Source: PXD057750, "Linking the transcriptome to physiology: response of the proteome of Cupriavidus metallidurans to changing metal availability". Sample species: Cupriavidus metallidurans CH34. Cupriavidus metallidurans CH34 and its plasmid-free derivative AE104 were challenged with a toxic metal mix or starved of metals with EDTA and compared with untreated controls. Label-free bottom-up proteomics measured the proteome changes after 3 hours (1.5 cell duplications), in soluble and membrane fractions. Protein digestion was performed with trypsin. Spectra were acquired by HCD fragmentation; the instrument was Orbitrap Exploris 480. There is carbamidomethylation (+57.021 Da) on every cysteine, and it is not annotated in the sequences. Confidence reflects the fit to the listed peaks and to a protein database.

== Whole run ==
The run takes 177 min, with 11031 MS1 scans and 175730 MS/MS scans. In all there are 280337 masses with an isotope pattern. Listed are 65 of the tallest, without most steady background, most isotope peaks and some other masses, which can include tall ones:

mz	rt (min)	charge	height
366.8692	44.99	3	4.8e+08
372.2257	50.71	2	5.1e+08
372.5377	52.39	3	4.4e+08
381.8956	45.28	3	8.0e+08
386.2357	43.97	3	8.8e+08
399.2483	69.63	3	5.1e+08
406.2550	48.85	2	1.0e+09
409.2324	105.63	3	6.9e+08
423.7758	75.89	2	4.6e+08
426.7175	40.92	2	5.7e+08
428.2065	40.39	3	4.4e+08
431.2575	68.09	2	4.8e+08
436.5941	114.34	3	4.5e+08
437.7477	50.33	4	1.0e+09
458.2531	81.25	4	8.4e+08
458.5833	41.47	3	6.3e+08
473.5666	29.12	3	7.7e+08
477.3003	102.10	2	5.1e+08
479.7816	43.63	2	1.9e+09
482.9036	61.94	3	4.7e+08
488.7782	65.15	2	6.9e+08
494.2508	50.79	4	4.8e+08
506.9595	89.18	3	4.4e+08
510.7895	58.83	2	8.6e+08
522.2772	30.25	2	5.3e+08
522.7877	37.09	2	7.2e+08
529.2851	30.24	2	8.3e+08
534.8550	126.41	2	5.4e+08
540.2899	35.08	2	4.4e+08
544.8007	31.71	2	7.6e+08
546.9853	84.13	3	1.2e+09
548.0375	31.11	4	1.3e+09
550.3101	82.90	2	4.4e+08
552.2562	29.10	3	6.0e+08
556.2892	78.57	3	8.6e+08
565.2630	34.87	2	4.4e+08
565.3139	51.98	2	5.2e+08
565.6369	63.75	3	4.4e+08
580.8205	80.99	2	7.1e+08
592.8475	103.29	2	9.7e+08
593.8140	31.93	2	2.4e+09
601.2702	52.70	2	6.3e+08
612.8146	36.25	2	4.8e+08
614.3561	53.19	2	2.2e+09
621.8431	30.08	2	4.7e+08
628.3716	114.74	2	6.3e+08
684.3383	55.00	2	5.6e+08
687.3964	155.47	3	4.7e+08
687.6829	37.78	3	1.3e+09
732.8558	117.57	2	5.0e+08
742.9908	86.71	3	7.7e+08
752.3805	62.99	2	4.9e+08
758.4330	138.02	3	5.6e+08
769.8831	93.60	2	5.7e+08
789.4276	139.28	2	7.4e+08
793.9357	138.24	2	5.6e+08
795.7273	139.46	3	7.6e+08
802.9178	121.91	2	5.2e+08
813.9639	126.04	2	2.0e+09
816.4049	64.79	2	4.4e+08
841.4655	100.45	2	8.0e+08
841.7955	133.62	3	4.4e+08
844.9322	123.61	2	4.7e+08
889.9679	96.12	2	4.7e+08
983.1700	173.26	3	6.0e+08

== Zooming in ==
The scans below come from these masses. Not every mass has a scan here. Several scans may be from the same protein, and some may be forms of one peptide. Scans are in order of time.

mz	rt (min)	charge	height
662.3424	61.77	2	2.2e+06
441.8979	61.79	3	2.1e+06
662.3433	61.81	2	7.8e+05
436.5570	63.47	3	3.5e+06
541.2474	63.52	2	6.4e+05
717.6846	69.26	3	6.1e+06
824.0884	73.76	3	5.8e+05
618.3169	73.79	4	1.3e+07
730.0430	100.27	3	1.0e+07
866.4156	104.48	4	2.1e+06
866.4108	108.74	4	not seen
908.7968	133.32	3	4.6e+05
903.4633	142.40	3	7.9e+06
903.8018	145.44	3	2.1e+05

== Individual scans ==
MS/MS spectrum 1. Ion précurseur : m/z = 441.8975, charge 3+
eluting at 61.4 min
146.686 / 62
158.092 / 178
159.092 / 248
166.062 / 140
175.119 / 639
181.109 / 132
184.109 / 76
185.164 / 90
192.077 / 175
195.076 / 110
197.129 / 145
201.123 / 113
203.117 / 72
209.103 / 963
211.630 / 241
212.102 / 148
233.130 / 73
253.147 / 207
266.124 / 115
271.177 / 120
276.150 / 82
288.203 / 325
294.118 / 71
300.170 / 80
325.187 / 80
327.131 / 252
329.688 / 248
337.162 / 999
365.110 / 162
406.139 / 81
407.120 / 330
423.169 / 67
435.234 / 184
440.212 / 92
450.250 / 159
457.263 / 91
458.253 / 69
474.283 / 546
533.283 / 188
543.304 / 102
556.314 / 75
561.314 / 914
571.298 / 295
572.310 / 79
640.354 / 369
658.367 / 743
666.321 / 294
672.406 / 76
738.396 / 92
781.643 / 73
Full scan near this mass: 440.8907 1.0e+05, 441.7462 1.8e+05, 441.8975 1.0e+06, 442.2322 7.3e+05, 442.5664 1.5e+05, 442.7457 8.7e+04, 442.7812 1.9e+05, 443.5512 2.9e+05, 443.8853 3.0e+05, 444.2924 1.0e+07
Assignments: {"175.119": "y1+ +R", "288.203": "y2+ +L", "474.283": "y3+ +W", "561.314": "y4+ +S", "658.367": "y5+ +P", "329.688": "y5++", "209.103": "b2+ +AH", "337.162": "b3+ +Q", "450.250": "b4+ +L", "276.150": "b5++ +T", "666.321": "b6+ +D", "158.092": "y1-NH3+", "271.177": "y2-NH3+", "543.304": "y4-H2O+", "640.354": "y5-H2O+", "533.283": "b5-H2O+", "181.109": "a2+", "266.124": "int. HQ", "300.170": "int. WL", "159.092": "W immonium"}
Peptide: AHQLTDPSWLR
Confidence in the match: 0.99
From: ATP-ase (Rmet_2638, Q1LK11)

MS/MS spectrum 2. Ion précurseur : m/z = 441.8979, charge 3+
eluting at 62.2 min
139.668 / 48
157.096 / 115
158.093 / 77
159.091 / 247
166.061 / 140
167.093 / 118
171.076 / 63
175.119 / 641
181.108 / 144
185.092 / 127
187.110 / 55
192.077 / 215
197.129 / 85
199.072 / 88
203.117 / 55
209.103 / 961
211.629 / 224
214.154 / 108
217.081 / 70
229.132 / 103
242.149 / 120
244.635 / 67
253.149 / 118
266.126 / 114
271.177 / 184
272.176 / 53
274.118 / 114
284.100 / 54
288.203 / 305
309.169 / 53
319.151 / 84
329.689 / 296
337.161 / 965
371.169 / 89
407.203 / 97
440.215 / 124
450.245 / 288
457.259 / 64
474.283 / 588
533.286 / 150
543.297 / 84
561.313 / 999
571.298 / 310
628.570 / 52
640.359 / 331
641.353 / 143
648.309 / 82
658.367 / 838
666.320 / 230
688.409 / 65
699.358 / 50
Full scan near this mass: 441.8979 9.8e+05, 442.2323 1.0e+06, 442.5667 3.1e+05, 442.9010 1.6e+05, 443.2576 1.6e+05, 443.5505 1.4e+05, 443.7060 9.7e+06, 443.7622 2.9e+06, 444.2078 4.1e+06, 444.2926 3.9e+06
The same precursor as scan 1. Shared peaks include scan 1's b4+, b6+, y1+, y2+, y3+, y4+, y5+ and y5++.
Assignments: {"175.119": "y1+ +R", "288.203": "y2+ +L", "474.283": "y3+ +W", "561.313": "y4+ +S", "658.367": "y5+ +P", "329.689": "y5++", "209.103": "b2+ +AH", "337.161": "b3+ +Q", "450.245": "b4+ +L", "666.320": "b6+ +TD", "158.093": "y1-NH3+", "271.177": "y2-NH3+", "457.259": "y3-NH3+", "229.132": "y3-NH3++", "640.359": "y5-H2O+", "319.151": "b3-H2O+", "533.286": "b5-H2O+", "648.309": "b6-H2O+", "181.108": "a2+", "309.169": "a3+", "157.096": "int. PS-CO", "185.092": "int. PS", "199.072": "int. TD-H2O", "214.154": "int. QL-CO", "217.081": "int. TD", "242.149": "int. QL", "266.126": "int. HQ", "274.118": "int. SW", "371.169": "int. PSW", "159.091": "W immonium"}
Peptide: AHQLTDPSWLR
Confidence in the match: 0.99
From: ATP-ase (Rmet_2638, Q1LK11)

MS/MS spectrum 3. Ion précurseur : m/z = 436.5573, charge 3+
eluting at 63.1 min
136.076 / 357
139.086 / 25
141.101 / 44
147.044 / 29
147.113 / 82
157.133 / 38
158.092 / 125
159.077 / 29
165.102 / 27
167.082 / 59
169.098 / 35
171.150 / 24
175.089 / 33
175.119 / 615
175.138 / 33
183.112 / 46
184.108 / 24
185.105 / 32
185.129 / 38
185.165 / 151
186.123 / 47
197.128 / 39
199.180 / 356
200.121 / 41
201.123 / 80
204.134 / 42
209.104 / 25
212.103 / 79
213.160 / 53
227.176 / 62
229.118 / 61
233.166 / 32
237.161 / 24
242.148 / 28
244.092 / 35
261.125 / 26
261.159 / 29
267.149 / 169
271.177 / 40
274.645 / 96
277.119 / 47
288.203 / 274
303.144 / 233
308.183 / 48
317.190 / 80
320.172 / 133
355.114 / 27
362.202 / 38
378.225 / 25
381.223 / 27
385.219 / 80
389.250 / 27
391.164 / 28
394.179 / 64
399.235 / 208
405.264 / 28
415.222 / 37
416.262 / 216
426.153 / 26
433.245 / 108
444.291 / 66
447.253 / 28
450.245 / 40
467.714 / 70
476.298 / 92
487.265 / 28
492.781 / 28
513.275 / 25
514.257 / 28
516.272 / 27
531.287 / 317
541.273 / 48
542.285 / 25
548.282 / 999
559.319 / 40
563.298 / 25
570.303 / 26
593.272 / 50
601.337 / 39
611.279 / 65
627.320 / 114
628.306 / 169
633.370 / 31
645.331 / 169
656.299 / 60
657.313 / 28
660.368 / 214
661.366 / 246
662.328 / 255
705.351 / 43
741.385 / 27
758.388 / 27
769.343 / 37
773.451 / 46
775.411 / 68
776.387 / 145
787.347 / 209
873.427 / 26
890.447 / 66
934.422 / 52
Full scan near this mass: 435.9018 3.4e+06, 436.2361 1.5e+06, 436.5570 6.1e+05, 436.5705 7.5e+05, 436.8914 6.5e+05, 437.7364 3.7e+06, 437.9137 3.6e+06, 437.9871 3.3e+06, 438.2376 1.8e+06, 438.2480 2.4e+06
Assignments: {"147.113": "y1+ +K", "204.134": "y2+ +G", "362.202": "y4+ +GT", "433.245": "y5+ +A", "570.303": "y6+ +H", "627.320": "y7+ +G", "787.347": "y8+ +C", "394.179": "y8++", "934.422": "y9+ +F", "467.714": "y9++", "227.176": "b2+ +LI", "186.123": "y2-H2O+", "769.343": "y8-H2O+", "199.180": "a2+"}
Peptide: LIFFCGHAGTGK
Confidence in the match: 0.90
From: ATP-ase (Rmet_2638, Q1LK11)
Likely also present: YRLDLNDQLR, 3+, precursor 435.90. Ions: y1+ 175.119, y2+ 288.203, b2+ 320.172, y3+ 416.262, y4+ 531.287, b4+ 548.282, y5+ 645.331, b5+ 661.366, b6+ 775.411

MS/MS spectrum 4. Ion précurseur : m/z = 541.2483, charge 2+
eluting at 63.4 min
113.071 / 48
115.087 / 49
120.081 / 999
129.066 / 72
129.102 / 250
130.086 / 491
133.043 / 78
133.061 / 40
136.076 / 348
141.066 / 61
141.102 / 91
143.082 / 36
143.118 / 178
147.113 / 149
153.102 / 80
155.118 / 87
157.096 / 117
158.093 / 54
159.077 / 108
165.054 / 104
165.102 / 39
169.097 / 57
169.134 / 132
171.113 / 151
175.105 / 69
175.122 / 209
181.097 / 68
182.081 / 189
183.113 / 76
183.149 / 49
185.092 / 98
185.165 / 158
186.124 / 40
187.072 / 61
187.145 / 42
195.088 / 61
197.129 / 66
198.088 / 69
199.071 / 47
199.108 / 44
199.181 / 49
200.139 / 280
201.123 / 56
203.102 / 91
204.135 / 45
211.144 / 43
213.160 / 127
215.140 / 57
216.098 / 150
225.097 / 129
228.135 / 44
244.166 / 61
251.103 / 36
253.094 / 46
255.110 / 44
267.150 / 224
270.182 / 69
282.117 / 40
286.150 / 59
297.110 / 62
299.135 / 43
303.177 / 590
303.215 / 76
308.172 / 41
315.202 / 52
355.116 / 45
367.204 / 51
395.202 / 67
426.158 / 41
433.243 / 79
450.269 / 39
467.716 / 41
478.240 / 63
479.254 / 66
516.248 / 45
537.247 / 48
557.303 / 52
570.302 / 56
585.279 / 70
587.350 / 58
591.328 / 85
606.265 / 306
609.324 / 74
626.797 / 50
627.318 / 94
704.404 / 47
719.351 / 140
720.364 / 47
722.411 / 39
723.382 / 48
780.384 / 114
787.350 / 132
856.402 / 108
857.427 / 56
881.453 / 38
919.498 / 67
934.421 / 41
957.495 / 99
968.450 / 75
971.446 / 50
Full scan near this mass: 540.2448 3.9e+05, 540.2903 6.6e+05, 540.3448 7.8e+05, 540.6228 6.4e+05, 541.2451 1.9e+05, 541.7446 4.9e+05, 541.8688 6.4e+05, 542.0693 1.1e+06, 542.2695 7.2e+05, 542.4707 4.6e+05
Relative to scan 3, this peptide measures about 226.17 Da lighter. The peaks in common include scan 3's y1+, y2+, y5+, y6+, y7+, y8+, y9+ and y9++.
Assignments: {"147.113": "y1+ +K", "204.135": "y2+ +G", "433.243": "y5+ +AGT", "570.302": "y6+ +H", "627.318": "y7+ +G", "787.350": "y8+ +C", "934.421": "y9+ +F", "467.716": "y9++", "129.102": "y1-H2O+", "130.086": "y1-NH3+", "186.124": "y2-H2O+", "267.150": "a2+", "198.088": "int. GTG-H2O", "216.098": "int. GTG", "355.116": "int. CGH", "426.158": "int. CGHA", "120.081": "F immonium", "133.043": "C(cam) immonium"}
Peptide: FFCGHAGTGK
Confidence in the match: 0.95
From: ATP-ase (Rmet_2638, Q1LK11)

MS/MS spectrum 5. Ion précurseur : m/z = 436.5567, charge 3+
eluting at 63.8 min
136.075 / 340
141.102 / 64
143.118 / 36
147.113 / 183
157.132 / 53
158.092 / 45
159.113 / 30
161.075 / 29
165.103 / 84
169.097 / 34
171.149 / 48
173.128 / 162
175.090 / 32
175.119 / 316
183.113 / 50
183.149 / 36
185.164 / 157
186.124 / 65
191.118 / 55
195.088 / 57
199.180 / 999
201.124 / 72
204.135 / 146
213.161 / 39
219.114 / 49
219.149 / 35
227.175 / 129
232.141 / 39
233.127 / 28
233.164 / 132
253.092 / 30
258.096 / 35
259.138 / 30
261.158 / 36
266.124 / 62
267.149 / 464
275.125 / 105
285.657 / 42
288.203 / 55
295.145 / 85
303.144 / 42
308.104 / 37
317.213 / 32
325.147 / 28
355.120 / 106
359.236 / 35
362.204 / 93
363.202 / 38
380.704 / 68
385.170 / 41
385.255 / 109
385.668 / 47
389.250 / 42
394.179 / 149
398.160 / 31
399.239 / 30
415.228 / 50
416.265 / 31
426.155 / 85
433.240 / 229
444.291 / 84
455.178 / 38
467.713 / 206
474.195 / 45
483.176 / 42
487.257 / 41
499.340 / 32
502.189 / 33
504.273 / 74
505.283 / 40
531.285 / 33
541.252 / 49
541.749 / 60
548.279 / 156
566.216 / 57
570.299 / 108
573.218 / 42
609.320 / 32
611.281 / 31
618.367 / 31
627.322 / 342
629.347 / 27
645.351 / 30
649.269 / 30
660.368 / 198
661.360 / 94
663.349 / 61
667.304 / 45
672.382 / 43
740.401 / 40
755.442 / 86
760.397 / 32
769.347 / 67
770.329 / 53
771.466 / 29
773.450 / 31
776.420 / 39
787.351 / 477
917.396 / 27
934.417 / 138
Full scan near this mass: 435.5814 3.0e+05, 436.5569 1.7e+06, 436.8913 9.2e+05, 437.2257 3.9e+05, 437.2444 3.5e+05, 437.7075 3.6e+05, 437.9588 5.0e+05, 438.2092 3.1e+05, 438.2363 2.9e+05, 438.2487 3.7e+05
The same precursor as scan 3. Recurring here: that scan's y4+, y5+, y6+, y7+, y8+, y8++, y9+ and y9++.
Assignments: {"147.113": "y1+ +K", "204.135": "y2+ +G", "362.204": "y4+ +GT", "433.240": "y5+ +A", "570.299": "y6+ +H", "285.657": "y6++", "627.322": "y7+ +G", "787.351": "y8+ +C", "394.179": "y8++", "934.417": "y9+ +F", "467.713": "y9++", "541.252": "y10++ +F", "227.175": "b2+ +LI", "186.124": "y2-H2O+", "415.228": "y5-H2O+", "769.347": "y8-H2O+", "770.329": "y8-NH3+", "385.170": "y8-H2O++", "385.668": "y8-NH3++", "917.396": "y9-NH3+", "199.180": "a2+", "195.088": "int. GH", "233.164": "int. IF-CO", "261.158": "int. IF", "266.124": "int. GHA", "267.149": "int. FF-CO", "295.145": "int. FF", "308.104": "int. FC", "355.120": "int. CGH", "426.155": "int. CGHA", "455.178": "int. FFC", "502.189": "int. FCGH", "541.749": "y10++ 13C"}
Peptide: LIFFCGHAGTGK
Confidence in the match: 0.99
From: ATP-ase (Rmet_2638, Q1LK11)

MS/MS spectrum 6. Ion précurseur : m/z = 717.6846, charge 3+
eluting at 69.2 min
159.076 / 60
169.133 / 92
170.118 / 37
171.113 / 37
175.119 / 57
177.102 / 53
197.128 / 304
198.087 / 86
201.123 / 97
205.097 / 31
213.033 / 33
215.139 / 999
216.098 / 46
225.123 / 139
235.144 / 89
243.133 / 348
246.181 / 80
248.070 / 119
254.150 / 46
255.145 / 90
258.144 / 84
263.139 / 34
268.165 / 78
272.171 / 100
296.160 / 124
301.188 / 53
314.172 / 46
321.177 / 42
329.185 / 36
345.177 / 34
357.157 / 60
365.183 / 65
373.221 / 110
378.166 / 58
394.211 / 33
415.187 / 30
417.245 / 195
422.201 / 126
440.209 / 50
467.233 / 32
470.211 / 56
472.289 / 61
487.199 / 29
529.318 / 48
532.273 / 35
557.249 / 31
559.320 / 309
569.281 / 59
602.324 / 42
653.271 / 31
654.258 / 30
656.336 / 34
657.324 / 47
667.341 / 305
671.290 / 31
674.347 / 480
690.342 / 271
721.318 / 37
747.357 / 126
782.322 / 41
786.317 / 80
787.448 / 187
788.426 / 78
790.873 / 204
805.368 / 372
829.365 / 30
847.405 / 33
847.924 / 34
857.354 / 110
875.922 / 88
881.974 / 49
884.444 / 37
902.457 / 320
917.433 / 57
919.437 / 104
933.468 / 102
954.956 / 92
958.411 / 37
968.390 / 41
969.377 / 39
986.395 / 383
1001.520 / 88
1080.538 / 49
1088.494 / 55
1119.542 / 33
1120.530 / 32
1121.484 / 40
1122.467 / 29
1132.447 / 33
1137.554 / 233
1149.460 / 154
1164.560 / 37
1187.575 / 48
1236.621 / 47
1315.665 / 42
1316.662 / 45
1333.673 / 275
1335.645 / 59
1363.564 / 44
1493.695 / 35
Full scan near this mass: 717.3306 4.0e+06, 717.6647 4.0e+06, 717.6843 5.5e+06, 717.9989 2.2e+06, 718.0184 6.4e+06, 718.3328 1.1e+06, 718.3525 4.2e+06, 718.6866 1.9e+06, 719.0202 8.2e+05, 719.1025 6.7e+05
Assignments: none made
Peptide: no peptide assigned

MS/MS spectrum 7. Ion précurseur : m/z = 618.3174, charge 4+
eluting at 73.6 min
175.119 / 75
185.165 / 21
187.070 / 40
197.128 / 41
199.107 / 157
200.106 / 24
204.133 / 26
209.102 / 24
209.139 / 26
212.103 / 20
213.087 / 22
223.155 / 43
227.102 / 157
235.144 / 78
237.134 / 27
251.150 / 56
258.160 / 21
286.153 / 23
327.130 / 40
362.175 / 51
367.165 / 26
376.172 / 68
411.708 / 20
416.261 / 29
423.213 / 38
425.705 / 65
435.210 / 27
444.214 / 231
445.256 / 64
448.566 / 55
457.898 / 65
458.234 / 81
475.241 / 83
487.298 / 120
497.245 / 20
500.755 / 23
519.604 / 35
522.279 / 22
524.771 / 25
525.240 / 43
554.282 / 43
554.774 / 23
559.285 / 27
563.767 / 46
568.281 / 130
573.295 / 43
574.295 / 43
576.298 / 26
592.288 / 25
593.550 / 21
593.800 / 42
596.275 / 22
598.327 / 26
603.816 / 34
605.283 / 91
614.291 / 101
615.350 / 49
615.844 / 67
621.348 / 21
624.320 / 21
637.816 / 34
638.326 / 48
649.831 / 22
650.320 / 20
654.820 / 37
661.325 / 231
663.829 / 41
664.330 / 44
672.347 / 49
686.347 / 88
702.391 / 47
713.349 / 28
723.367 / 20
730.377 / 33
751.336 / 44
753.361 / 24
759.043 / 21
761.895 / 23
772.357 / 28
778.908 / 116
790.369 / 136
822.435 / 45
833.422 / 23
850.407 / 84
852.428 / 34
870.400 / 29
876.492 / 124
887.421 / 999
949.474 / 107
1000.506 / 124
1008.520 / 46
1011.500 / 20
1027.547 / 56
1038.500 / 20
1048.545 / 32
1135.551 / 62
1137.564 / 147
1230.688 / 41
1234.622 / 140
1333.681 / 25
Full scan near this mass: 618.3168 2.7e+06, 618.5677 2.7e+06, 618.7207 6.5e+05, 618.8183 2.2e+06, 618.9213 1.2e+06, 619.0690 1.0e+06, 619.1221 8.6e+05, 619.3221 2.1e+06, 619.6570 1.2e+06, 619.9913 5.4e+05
Assignments: {"175.119": "y1+ +R", "445.256": "y4+ +AQA", "574.295": "y5+ +E", "661.325": "y6+ +S", "790.369": "y7+ +E", "887.421": "y8+ +P", "444.214": "y8++", "1000.506": "y9+ +L", "500.755": "y9++", "1137.564": "y10+ +H", "593.550": "y21++++", "197.128": "b2+ +VP", "713.349": "b7+", "850.407": "b8+ +H", "425.705": "b8++", "949.474": "b9+ +V", "475.241": "b9++", "1048.545": "b10+ +V", "524.771": "b10++", "1234.622": "b11+ +W", "1333.681": "b12+ +V", "772.357": "y7-H2O+", "870.400": "y8-NH3+", "435.210": "y8-H2O++", "187.070": "int. EG", "199.107": "int. PE-CO", "209.139": "int. HV-CO", "223.155": "int. HL-CO", "227.102": "int. PE", "237.134": "int. HV", "251.150": "int. HL", "258.160": "int. VW-CO", "286.153": "int. VW", "423.213": "int. WVH", "522.279": "int. HVVW", "593.800": "y21++++ 13C"}
Peptide: VPEGTQTHVVWVHLPESEAQAR
Confidence in the match: 0.99
From: ATP-ase (Rmet_2638, Q1LK11)
Likely also present: YVDGRPHSVDTVVLSTQHAPDISQAQIR, 5+, precursor 618.72. Ions: y3+ 416.261, y4+ 487.298, y6+ 702.391, b9+ 1011.500, y9+ 1027.547

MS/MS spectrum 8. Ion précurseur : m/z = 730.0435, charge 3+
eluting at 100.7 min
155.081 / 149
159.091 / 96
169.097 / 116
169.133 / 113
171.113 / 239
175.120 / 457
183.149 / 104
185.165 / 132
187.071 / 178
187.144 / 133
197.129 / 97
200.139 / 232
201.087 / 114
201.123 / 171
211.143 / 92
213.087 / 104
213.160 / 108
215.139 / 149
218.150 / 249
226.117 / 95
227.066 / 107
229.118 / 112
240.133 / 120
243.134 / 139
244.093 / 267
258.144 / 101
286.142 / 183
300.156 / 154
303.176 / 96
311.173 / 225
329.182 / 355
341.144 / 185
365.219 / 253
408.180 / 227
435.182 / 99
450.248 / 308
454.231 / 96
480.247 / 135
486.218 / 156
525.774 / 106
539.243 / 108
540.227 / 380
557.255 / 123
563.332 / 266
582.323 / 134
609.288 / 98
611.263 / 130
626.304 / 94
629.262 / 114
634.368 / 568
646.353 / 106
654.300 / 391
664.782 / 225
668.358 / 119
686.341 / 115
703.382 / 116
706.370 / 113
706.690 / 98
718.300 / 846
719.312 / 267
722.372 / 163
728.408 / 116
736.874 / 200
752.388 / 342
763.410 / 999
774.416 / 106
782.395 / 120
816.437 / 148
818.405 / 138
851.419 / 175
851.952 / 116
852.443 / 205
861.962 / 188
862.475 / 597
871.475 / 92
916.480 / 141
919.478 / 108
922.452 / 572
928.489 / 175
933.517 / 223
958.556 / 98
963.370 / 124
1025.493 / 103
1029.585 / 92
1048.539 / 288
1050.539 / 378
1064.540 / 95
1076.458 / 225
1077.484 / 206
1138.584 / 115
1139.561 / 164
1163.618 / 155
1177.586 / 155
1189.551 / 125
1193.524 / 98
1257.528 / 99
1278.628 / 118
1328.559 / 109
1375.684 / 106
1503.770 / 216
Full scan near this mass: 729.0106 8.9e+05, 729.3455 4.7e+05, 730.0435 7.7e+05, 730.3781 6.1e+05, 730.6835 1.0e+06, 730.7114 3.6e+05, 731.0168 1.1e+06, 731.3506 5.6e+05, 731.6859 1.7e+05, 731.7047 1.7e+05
Assignments: none made
Peptide: unassigned
A peptide near this m/z would explain some peaks: M(+15.99)MRPGEPPTEDAVEALFQR, 3+, precursor 730.68. Ions: y1+ 175.120, y2+ 303.176, b3+ 435.182, y3+ 450.248, y4+ 563.332, y5+ 634.368, b6+ 718.300, y6+ 763.410, y7+ 862.475, y8+ 933.517, y9+ 1048.539, y10+ 1177.586, b11+ 1257.528, y11+ 1278.628, b12+ 1328.559, y12+ 1375.684

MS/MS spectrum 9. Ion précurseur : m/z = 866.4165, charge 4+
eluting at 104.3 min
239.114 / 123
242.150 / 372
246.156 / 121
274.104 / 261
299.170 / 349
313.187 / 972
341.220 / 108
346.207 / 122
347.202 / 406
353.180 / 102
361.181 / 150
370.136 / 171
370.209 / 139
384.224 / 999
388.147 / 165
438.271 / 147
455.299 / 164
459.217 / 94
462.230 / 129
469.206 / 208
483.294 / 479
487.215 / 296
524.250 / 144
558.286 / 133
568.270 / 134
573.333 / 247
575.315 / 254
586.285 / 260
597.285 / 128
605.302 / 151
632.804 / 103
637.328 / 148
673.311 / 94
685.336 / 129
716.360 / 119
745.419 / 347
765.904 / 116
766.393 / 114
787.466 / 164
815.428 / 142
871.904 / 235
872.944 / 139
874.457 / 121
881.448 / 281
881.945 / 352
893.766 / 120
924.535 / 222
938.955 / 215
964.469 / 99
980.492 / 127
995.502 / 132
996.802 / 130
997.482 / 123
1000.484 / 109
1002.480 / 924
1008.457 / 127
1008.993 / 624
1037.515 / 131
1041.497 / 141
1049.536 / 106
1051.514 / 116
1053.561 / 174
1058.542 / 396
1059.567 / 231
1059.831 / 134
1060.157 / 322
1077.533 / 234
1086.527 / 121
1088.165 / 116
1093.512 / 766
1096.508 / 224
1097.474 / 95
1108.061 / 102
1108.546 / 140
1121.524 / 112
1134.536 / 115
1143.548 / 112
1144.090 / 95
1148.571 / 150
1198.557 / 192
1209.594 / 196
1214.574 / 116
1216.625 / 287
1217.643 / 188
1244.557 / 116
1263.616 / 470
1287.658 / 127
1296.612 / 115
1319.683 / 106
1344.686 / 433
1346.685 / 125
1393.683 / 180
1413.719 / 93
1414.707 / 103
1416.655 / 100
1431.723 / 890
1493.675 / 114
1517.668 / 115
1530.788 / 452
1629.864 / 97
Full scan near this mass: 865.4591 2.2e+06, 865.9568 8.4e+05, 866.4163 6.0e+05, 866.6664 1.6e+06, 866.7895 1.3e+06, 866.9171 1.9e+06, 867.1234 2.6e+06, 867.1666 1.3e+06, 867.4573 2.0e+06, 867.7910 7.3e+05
Assignments: {"246.156": "y2+ +AR", "347.202": "y3+ +T", "462.230": "y4+ +D", "575.315": "y5+ +L", "745.419": "y7+ +GL", "874.457": "y8+ +E", "1037.515": "y9+ +Y", "1263.616": "y11+ +PE", "881.448": "y15++", "938.955": "y16++ +D", "995.502": "y17++ +L", "893.766": "y23+++", "1002.480": "y26+++ +PND", "1059.831": "y28+++ +GD", "1093.512": "y29+++ +T", "558.286": "y5-NH3+", "1148.571": "y10-H2O+", "815.428": "y14-H2O++", "274.104": "int. TGD", "881.945": "y15++ 13C", "1060.157": "y28+++ 13C"}
Peptide: AITGDPNDRDSPAYLDNLRDPEYEGLLDTAR
Confidence in the match: 0.99
From: ATP-ase (Rmet_2638, Q1LK11)
Likely also present: ALQAVVGGSADVVSGAYEHTINLQAK, 3+, precursor 866.79. Ions: b3+ 313.187, y3+ 346.207, b4+ 384.224, b5+ 483.294, y5+ 573.333, y7+ 787.466, y9+ 1053.561, y10+ 1216.625, y12+ 1344.686, y13+ 1431.723, y14+ 1530.788, y15+ 1629.864

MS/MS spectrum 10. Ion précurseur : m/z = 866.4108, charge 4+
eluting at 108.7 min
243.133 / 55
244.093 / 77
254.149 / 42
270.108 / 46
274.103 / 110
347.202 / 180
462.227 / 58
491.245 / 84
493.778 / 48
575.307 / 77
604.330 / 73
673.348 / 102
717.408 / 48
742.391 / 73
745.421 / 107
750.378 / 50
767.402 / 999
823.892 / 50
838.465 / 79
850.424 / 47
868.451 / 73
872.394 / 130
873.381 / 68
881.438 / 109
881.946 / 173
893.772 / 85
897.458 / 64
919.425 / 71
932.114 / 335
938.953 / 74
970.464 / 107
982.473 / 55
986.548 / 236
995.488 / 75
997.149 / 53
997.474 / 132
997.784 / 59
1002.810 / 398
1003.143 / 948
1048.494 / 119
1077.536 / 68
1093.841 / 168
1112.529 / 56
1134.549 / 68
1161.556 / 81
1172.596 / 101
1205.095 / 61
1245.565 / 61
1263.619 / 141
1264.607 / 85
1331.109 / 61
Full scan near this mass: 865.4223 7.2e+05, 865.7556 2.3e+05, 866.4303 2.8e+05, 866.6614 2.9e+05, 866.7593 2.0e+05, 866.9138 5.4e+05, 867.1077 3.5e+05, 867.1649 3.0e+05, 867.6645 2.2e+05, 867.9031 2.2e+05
The same precursor as scan 9, but 4 min later. Recurring here: scan 9's y4+, y5+, y7+, y11+, y15++, y16++, y17++ and y23+++.
Assignments: {"347.202": "y3+ +TAR", "462.227": "y4+ +D", "575.307": "y5+ +L", "745.421": "y7+ +GL", "1263.619": "y11+", "881.438": "y15++", "938.953": "y16++ +D", "995.488": "y17++ +L", "1112.529": "y19++ +AY", "893.772": "y23+++", "932.114": "y24+++ +D", "881.946": "y15++ 13C"}
Peptide: AITGDPNDRDSPAYLDNLRDPEYEGLLDTAR
Confidence in the match: 0.90
From: ATP-ase (Rmet_2638, Q1LK11)

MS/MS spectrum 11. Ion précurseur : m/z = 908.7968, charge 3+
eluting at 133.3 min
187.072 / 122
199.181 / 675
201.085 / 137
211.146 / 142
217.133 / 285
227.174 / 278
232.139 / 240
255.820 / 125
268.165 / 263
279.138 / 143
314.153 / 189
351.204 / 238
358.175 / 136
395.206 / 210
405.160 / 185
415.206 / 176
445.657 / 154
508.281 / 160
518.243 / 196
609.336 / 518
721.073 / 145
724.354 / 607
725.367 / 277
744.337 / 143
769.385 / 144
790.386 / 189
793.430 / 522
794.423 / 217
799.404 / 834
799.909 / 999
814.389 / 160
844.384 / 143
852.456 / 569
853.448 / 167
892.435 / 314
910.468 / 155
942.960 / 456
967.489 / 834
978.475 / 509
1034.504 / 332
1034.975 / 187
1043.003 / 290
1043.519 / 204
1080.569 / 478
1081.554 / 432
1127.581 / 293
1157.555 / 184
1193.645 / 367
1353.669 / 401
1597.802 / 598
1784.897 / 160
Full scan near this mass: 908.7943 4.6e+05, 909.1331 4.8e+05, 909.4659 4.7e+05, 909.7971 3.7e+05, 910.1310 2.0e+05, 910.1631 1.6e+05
Assignments: {"232.139": "y2+ +GR", "395.206": "y3+ +Y", "508.281": "y4+ +L", "609.336": "y5+ +T", "724.354": "y6+ +D", "852.456": "y7+ +K", "967.489": "y8+ +D", "1080.569": "y9+ +L", "1193.645": "y10+ +L", "1353.669": "y11+ +C", "1597.802": "y13+ +PF", "799.404": "y13++", "892.435": "y15++ +GE", "942.960": "y16++ +T", "978.475": "y17++ +A", "227.174": "b2+ +LI", "1127.581": "b11+", "790.386": "y13-H2O++", "199.181": "a2+", "187.072": "int. GE", "268.165": "int. IGP", "405.160": "int. PFC", "518.243": "int. PFCL", "799.909": "y13++ 13C"}
Peptide: LIGPLM(+15.99)QATGEPFCLLDKDTLYGR
Confidence in the match: 0.99
From: ATP-ase (Rmet_2638, Q1LK11)

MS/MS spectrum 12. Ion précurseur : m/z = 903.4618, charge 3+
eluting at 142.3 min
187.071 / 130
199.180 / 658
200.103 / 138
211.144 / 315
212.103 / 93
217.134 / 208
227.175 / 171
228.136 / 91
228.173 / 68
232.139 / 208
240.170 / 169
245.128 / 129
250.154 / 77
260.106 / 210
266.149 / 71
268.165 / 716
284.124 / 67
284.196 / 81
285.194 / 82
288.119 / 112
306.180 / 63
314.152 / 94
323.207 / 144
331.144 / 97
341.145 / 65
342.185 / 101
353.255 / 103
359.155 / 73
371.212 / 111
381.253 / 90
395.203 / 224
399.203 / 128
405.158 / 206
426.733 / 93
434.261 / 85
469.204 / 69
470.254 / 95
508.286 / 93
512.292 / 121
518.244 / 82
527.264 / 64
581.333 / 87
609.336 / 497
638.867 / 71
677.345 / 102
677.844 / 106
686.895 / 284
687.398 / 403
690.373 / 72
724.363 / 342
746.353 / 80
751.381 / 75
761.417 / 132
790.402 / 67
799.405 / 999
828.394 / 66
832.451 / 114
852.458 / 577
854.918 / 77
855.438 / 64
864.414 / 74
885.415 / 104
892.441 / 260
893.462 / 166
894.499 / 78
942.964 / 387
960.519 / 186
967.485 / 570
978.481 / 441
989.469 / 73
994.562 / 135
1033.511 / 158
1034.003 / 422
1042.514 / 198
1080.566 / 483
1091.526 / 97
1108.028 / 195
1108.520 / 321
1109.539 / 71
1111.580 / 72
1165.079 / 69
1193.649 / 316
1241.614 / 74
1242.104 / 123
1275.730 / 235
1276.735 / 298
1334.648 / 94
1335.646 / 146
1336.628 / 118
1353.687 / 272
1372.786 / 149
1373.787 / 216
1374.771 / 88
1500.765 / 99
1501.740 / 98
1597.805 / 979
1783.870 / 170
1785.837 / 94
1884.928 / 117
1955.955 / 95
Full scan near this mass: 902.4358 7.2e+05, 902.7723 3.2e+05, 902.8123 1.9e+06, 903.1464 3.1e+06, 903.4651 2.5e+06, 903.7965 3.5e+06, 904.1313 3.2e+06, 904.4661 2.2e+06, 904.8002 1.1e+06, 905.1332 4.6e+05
Against scan 11, the neutral mass is about 16.01 Da lighter. Recurring here: that scan's y9+, y10+, y11+, y13+, y13++, y15++, y16++ and y17++. Moved by the same mass: that scan's b11+ to 1111.580.
Assignments: {"232.139": "y2+ +GR", "395.203": "y3+ +Y", "508.286": "y4+ +L", "609.336": "y5+ +T", "724.363": "y6+ +D", "852.458": "y7+ +K", "426.733": "y7++", "967.485": "y8+ +D", "1080.566": "y9+ +L", "1193.649": "y10+ +L", "1353.687": "y11+ +C", "677.345": "y11++", "1500.765": "y12+ +F", "1597.805": "y13+ +P", "799.405": "y13++", "1783.870": "y15+ +GE", "892.441": "y15++", "1884.928": "y16+ +T", "942.964": "y16++", "1955.955": "y17+ +A", "978.481": "y17++", "1042.514": "y18++ +Q", "1108.028": "y19++ +M", "1241.614": "y22++ +GPL", "227.175": "b2+ +LI", "284.196": "b3+ +G", "381.253": "b4+ +P", "1111.580": "b11+", "790.402": "y13-H2O++", "854.918": "y14-H2O++", "1033.511": "y18-H2O++", "1034.003": "y18-NH3++", "199.180": "a2+", "353.255": "a4+", "187.071": "int. GE", "200.103": "int. QA", "211.144": "int. PL", "217.134": "int. PF-CO", "245.128": "int. PF", "260.106": "int. MQ", "268.165": "int. IGP", "284.124": "int. GEP", "288.119": "int. TGE", "331.144": "int. MQA", "342.185": "int. PLM", "359.155": "int. DKD", "399.203": "int. GPLM", "405.158": "int. PFC", "518.244": "int. PFCL", "746.353": "int. PFCLLD", "677.844": "y11++ 13C", "1108.520": "y19++ 13C"}
Peptide: LIGPLMQATGEPFCLLDKDTLYGR
Confidence in the match: 0.99
From: ATP-ase (Rmet_2638, Q1LK11)

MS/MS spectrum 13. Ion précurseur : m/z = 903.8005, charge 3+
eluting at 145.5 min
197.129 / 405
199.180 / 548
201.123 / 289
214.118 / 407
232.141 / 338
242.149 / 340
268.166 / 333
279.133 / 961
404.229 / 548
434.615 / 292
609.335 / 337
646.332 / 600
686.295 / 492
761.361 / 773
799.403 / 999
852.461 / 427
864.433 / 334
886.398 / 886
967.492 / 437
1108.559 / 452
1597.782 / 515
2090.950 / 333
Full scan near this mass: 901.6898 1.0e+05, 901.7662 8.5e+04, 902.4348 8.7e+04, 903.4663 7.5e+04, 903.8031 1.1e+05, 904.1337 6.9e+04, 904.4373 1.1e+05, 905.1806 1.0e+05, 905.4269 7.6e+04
Assignments: {"232.141": "y2+ +GR", "609.335": "y5+ +TLY", "852.461": "y7+ +KD", "967.492": "y8+ +D", "1597.782": "y13+", "799.403": "y13++", "199.180": "a2+", "268.166": "int. IGP"}
Peptide: LIGPLMQATGEPFCLLDKDTLYGR picked at isotope +1
Confidence in the match: 0.60
Lower-ranked matches: anything else 0.40
From: ATP-ase (Rmet_2638, Q1LK11), if the peptide is right

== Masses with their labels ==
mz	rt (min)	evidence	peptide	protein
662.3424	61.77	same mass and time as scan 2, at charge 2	AHQLTDPSWLR	ATP-ase (Q1LK11)
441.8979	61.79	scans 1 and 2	AHQLTDPSWLR	ATP-ase (Q1LK11)
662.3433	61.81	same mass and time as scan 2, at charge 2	AHQLTDPSWLR	ATP-ase (Q1LK11)
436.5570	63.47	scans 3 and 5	LIFFCGHAGTGK	ATP-ase (Q1LK11)
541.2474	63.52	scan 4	FFCGHAGTGK	ATP-ase (Q1LK11)
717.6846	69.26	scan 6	unknown	-
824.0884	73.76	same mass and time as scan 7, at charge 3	VPEGTQTHVVWVHLPESEAQAR	ATP-ase (Q1LK11)
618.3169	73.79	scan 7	VPEGTQTHVVWVHLPESEAQAR	ATP-ase (Q1LK11)
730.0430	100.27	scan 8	unknown	-
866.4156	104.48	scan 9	AITGDPNDRDSPAYLDNLRDPEYEGLLDTAR	ATP-ase (Q1LK11)
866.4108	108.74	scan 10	AITGDPNDRDSPAYLDNLRDPEYEGLLDTAR	ATP-ase (Q1LK11)
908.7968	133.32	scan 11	LIGPLM(+15.99)QATGEPFCLLDKDTLYGR	ATP-ase (Q1LK11)
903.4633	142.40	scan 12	LIGPLMQATGEPFCLLDKDTLYGR	ATP-ase (Q1LK11)
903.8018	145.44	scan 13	LIGPLMQATGEPFCLLDKDTLYGR picked at isotope +1 (uncertain)	ATP-ase (Q1LK11), if the peptide is right

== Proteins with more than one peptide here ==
- Scans 1, 2, 3, 4, 5, 7, 9, 10, 11 and 12: 6 peptides of ATP-ase (Rmet_2638, Q1LK11). These scans cover residues 4-15, 22-45, 53-83 and 104-136 of its 192 residues. Scan 13 may belong here too.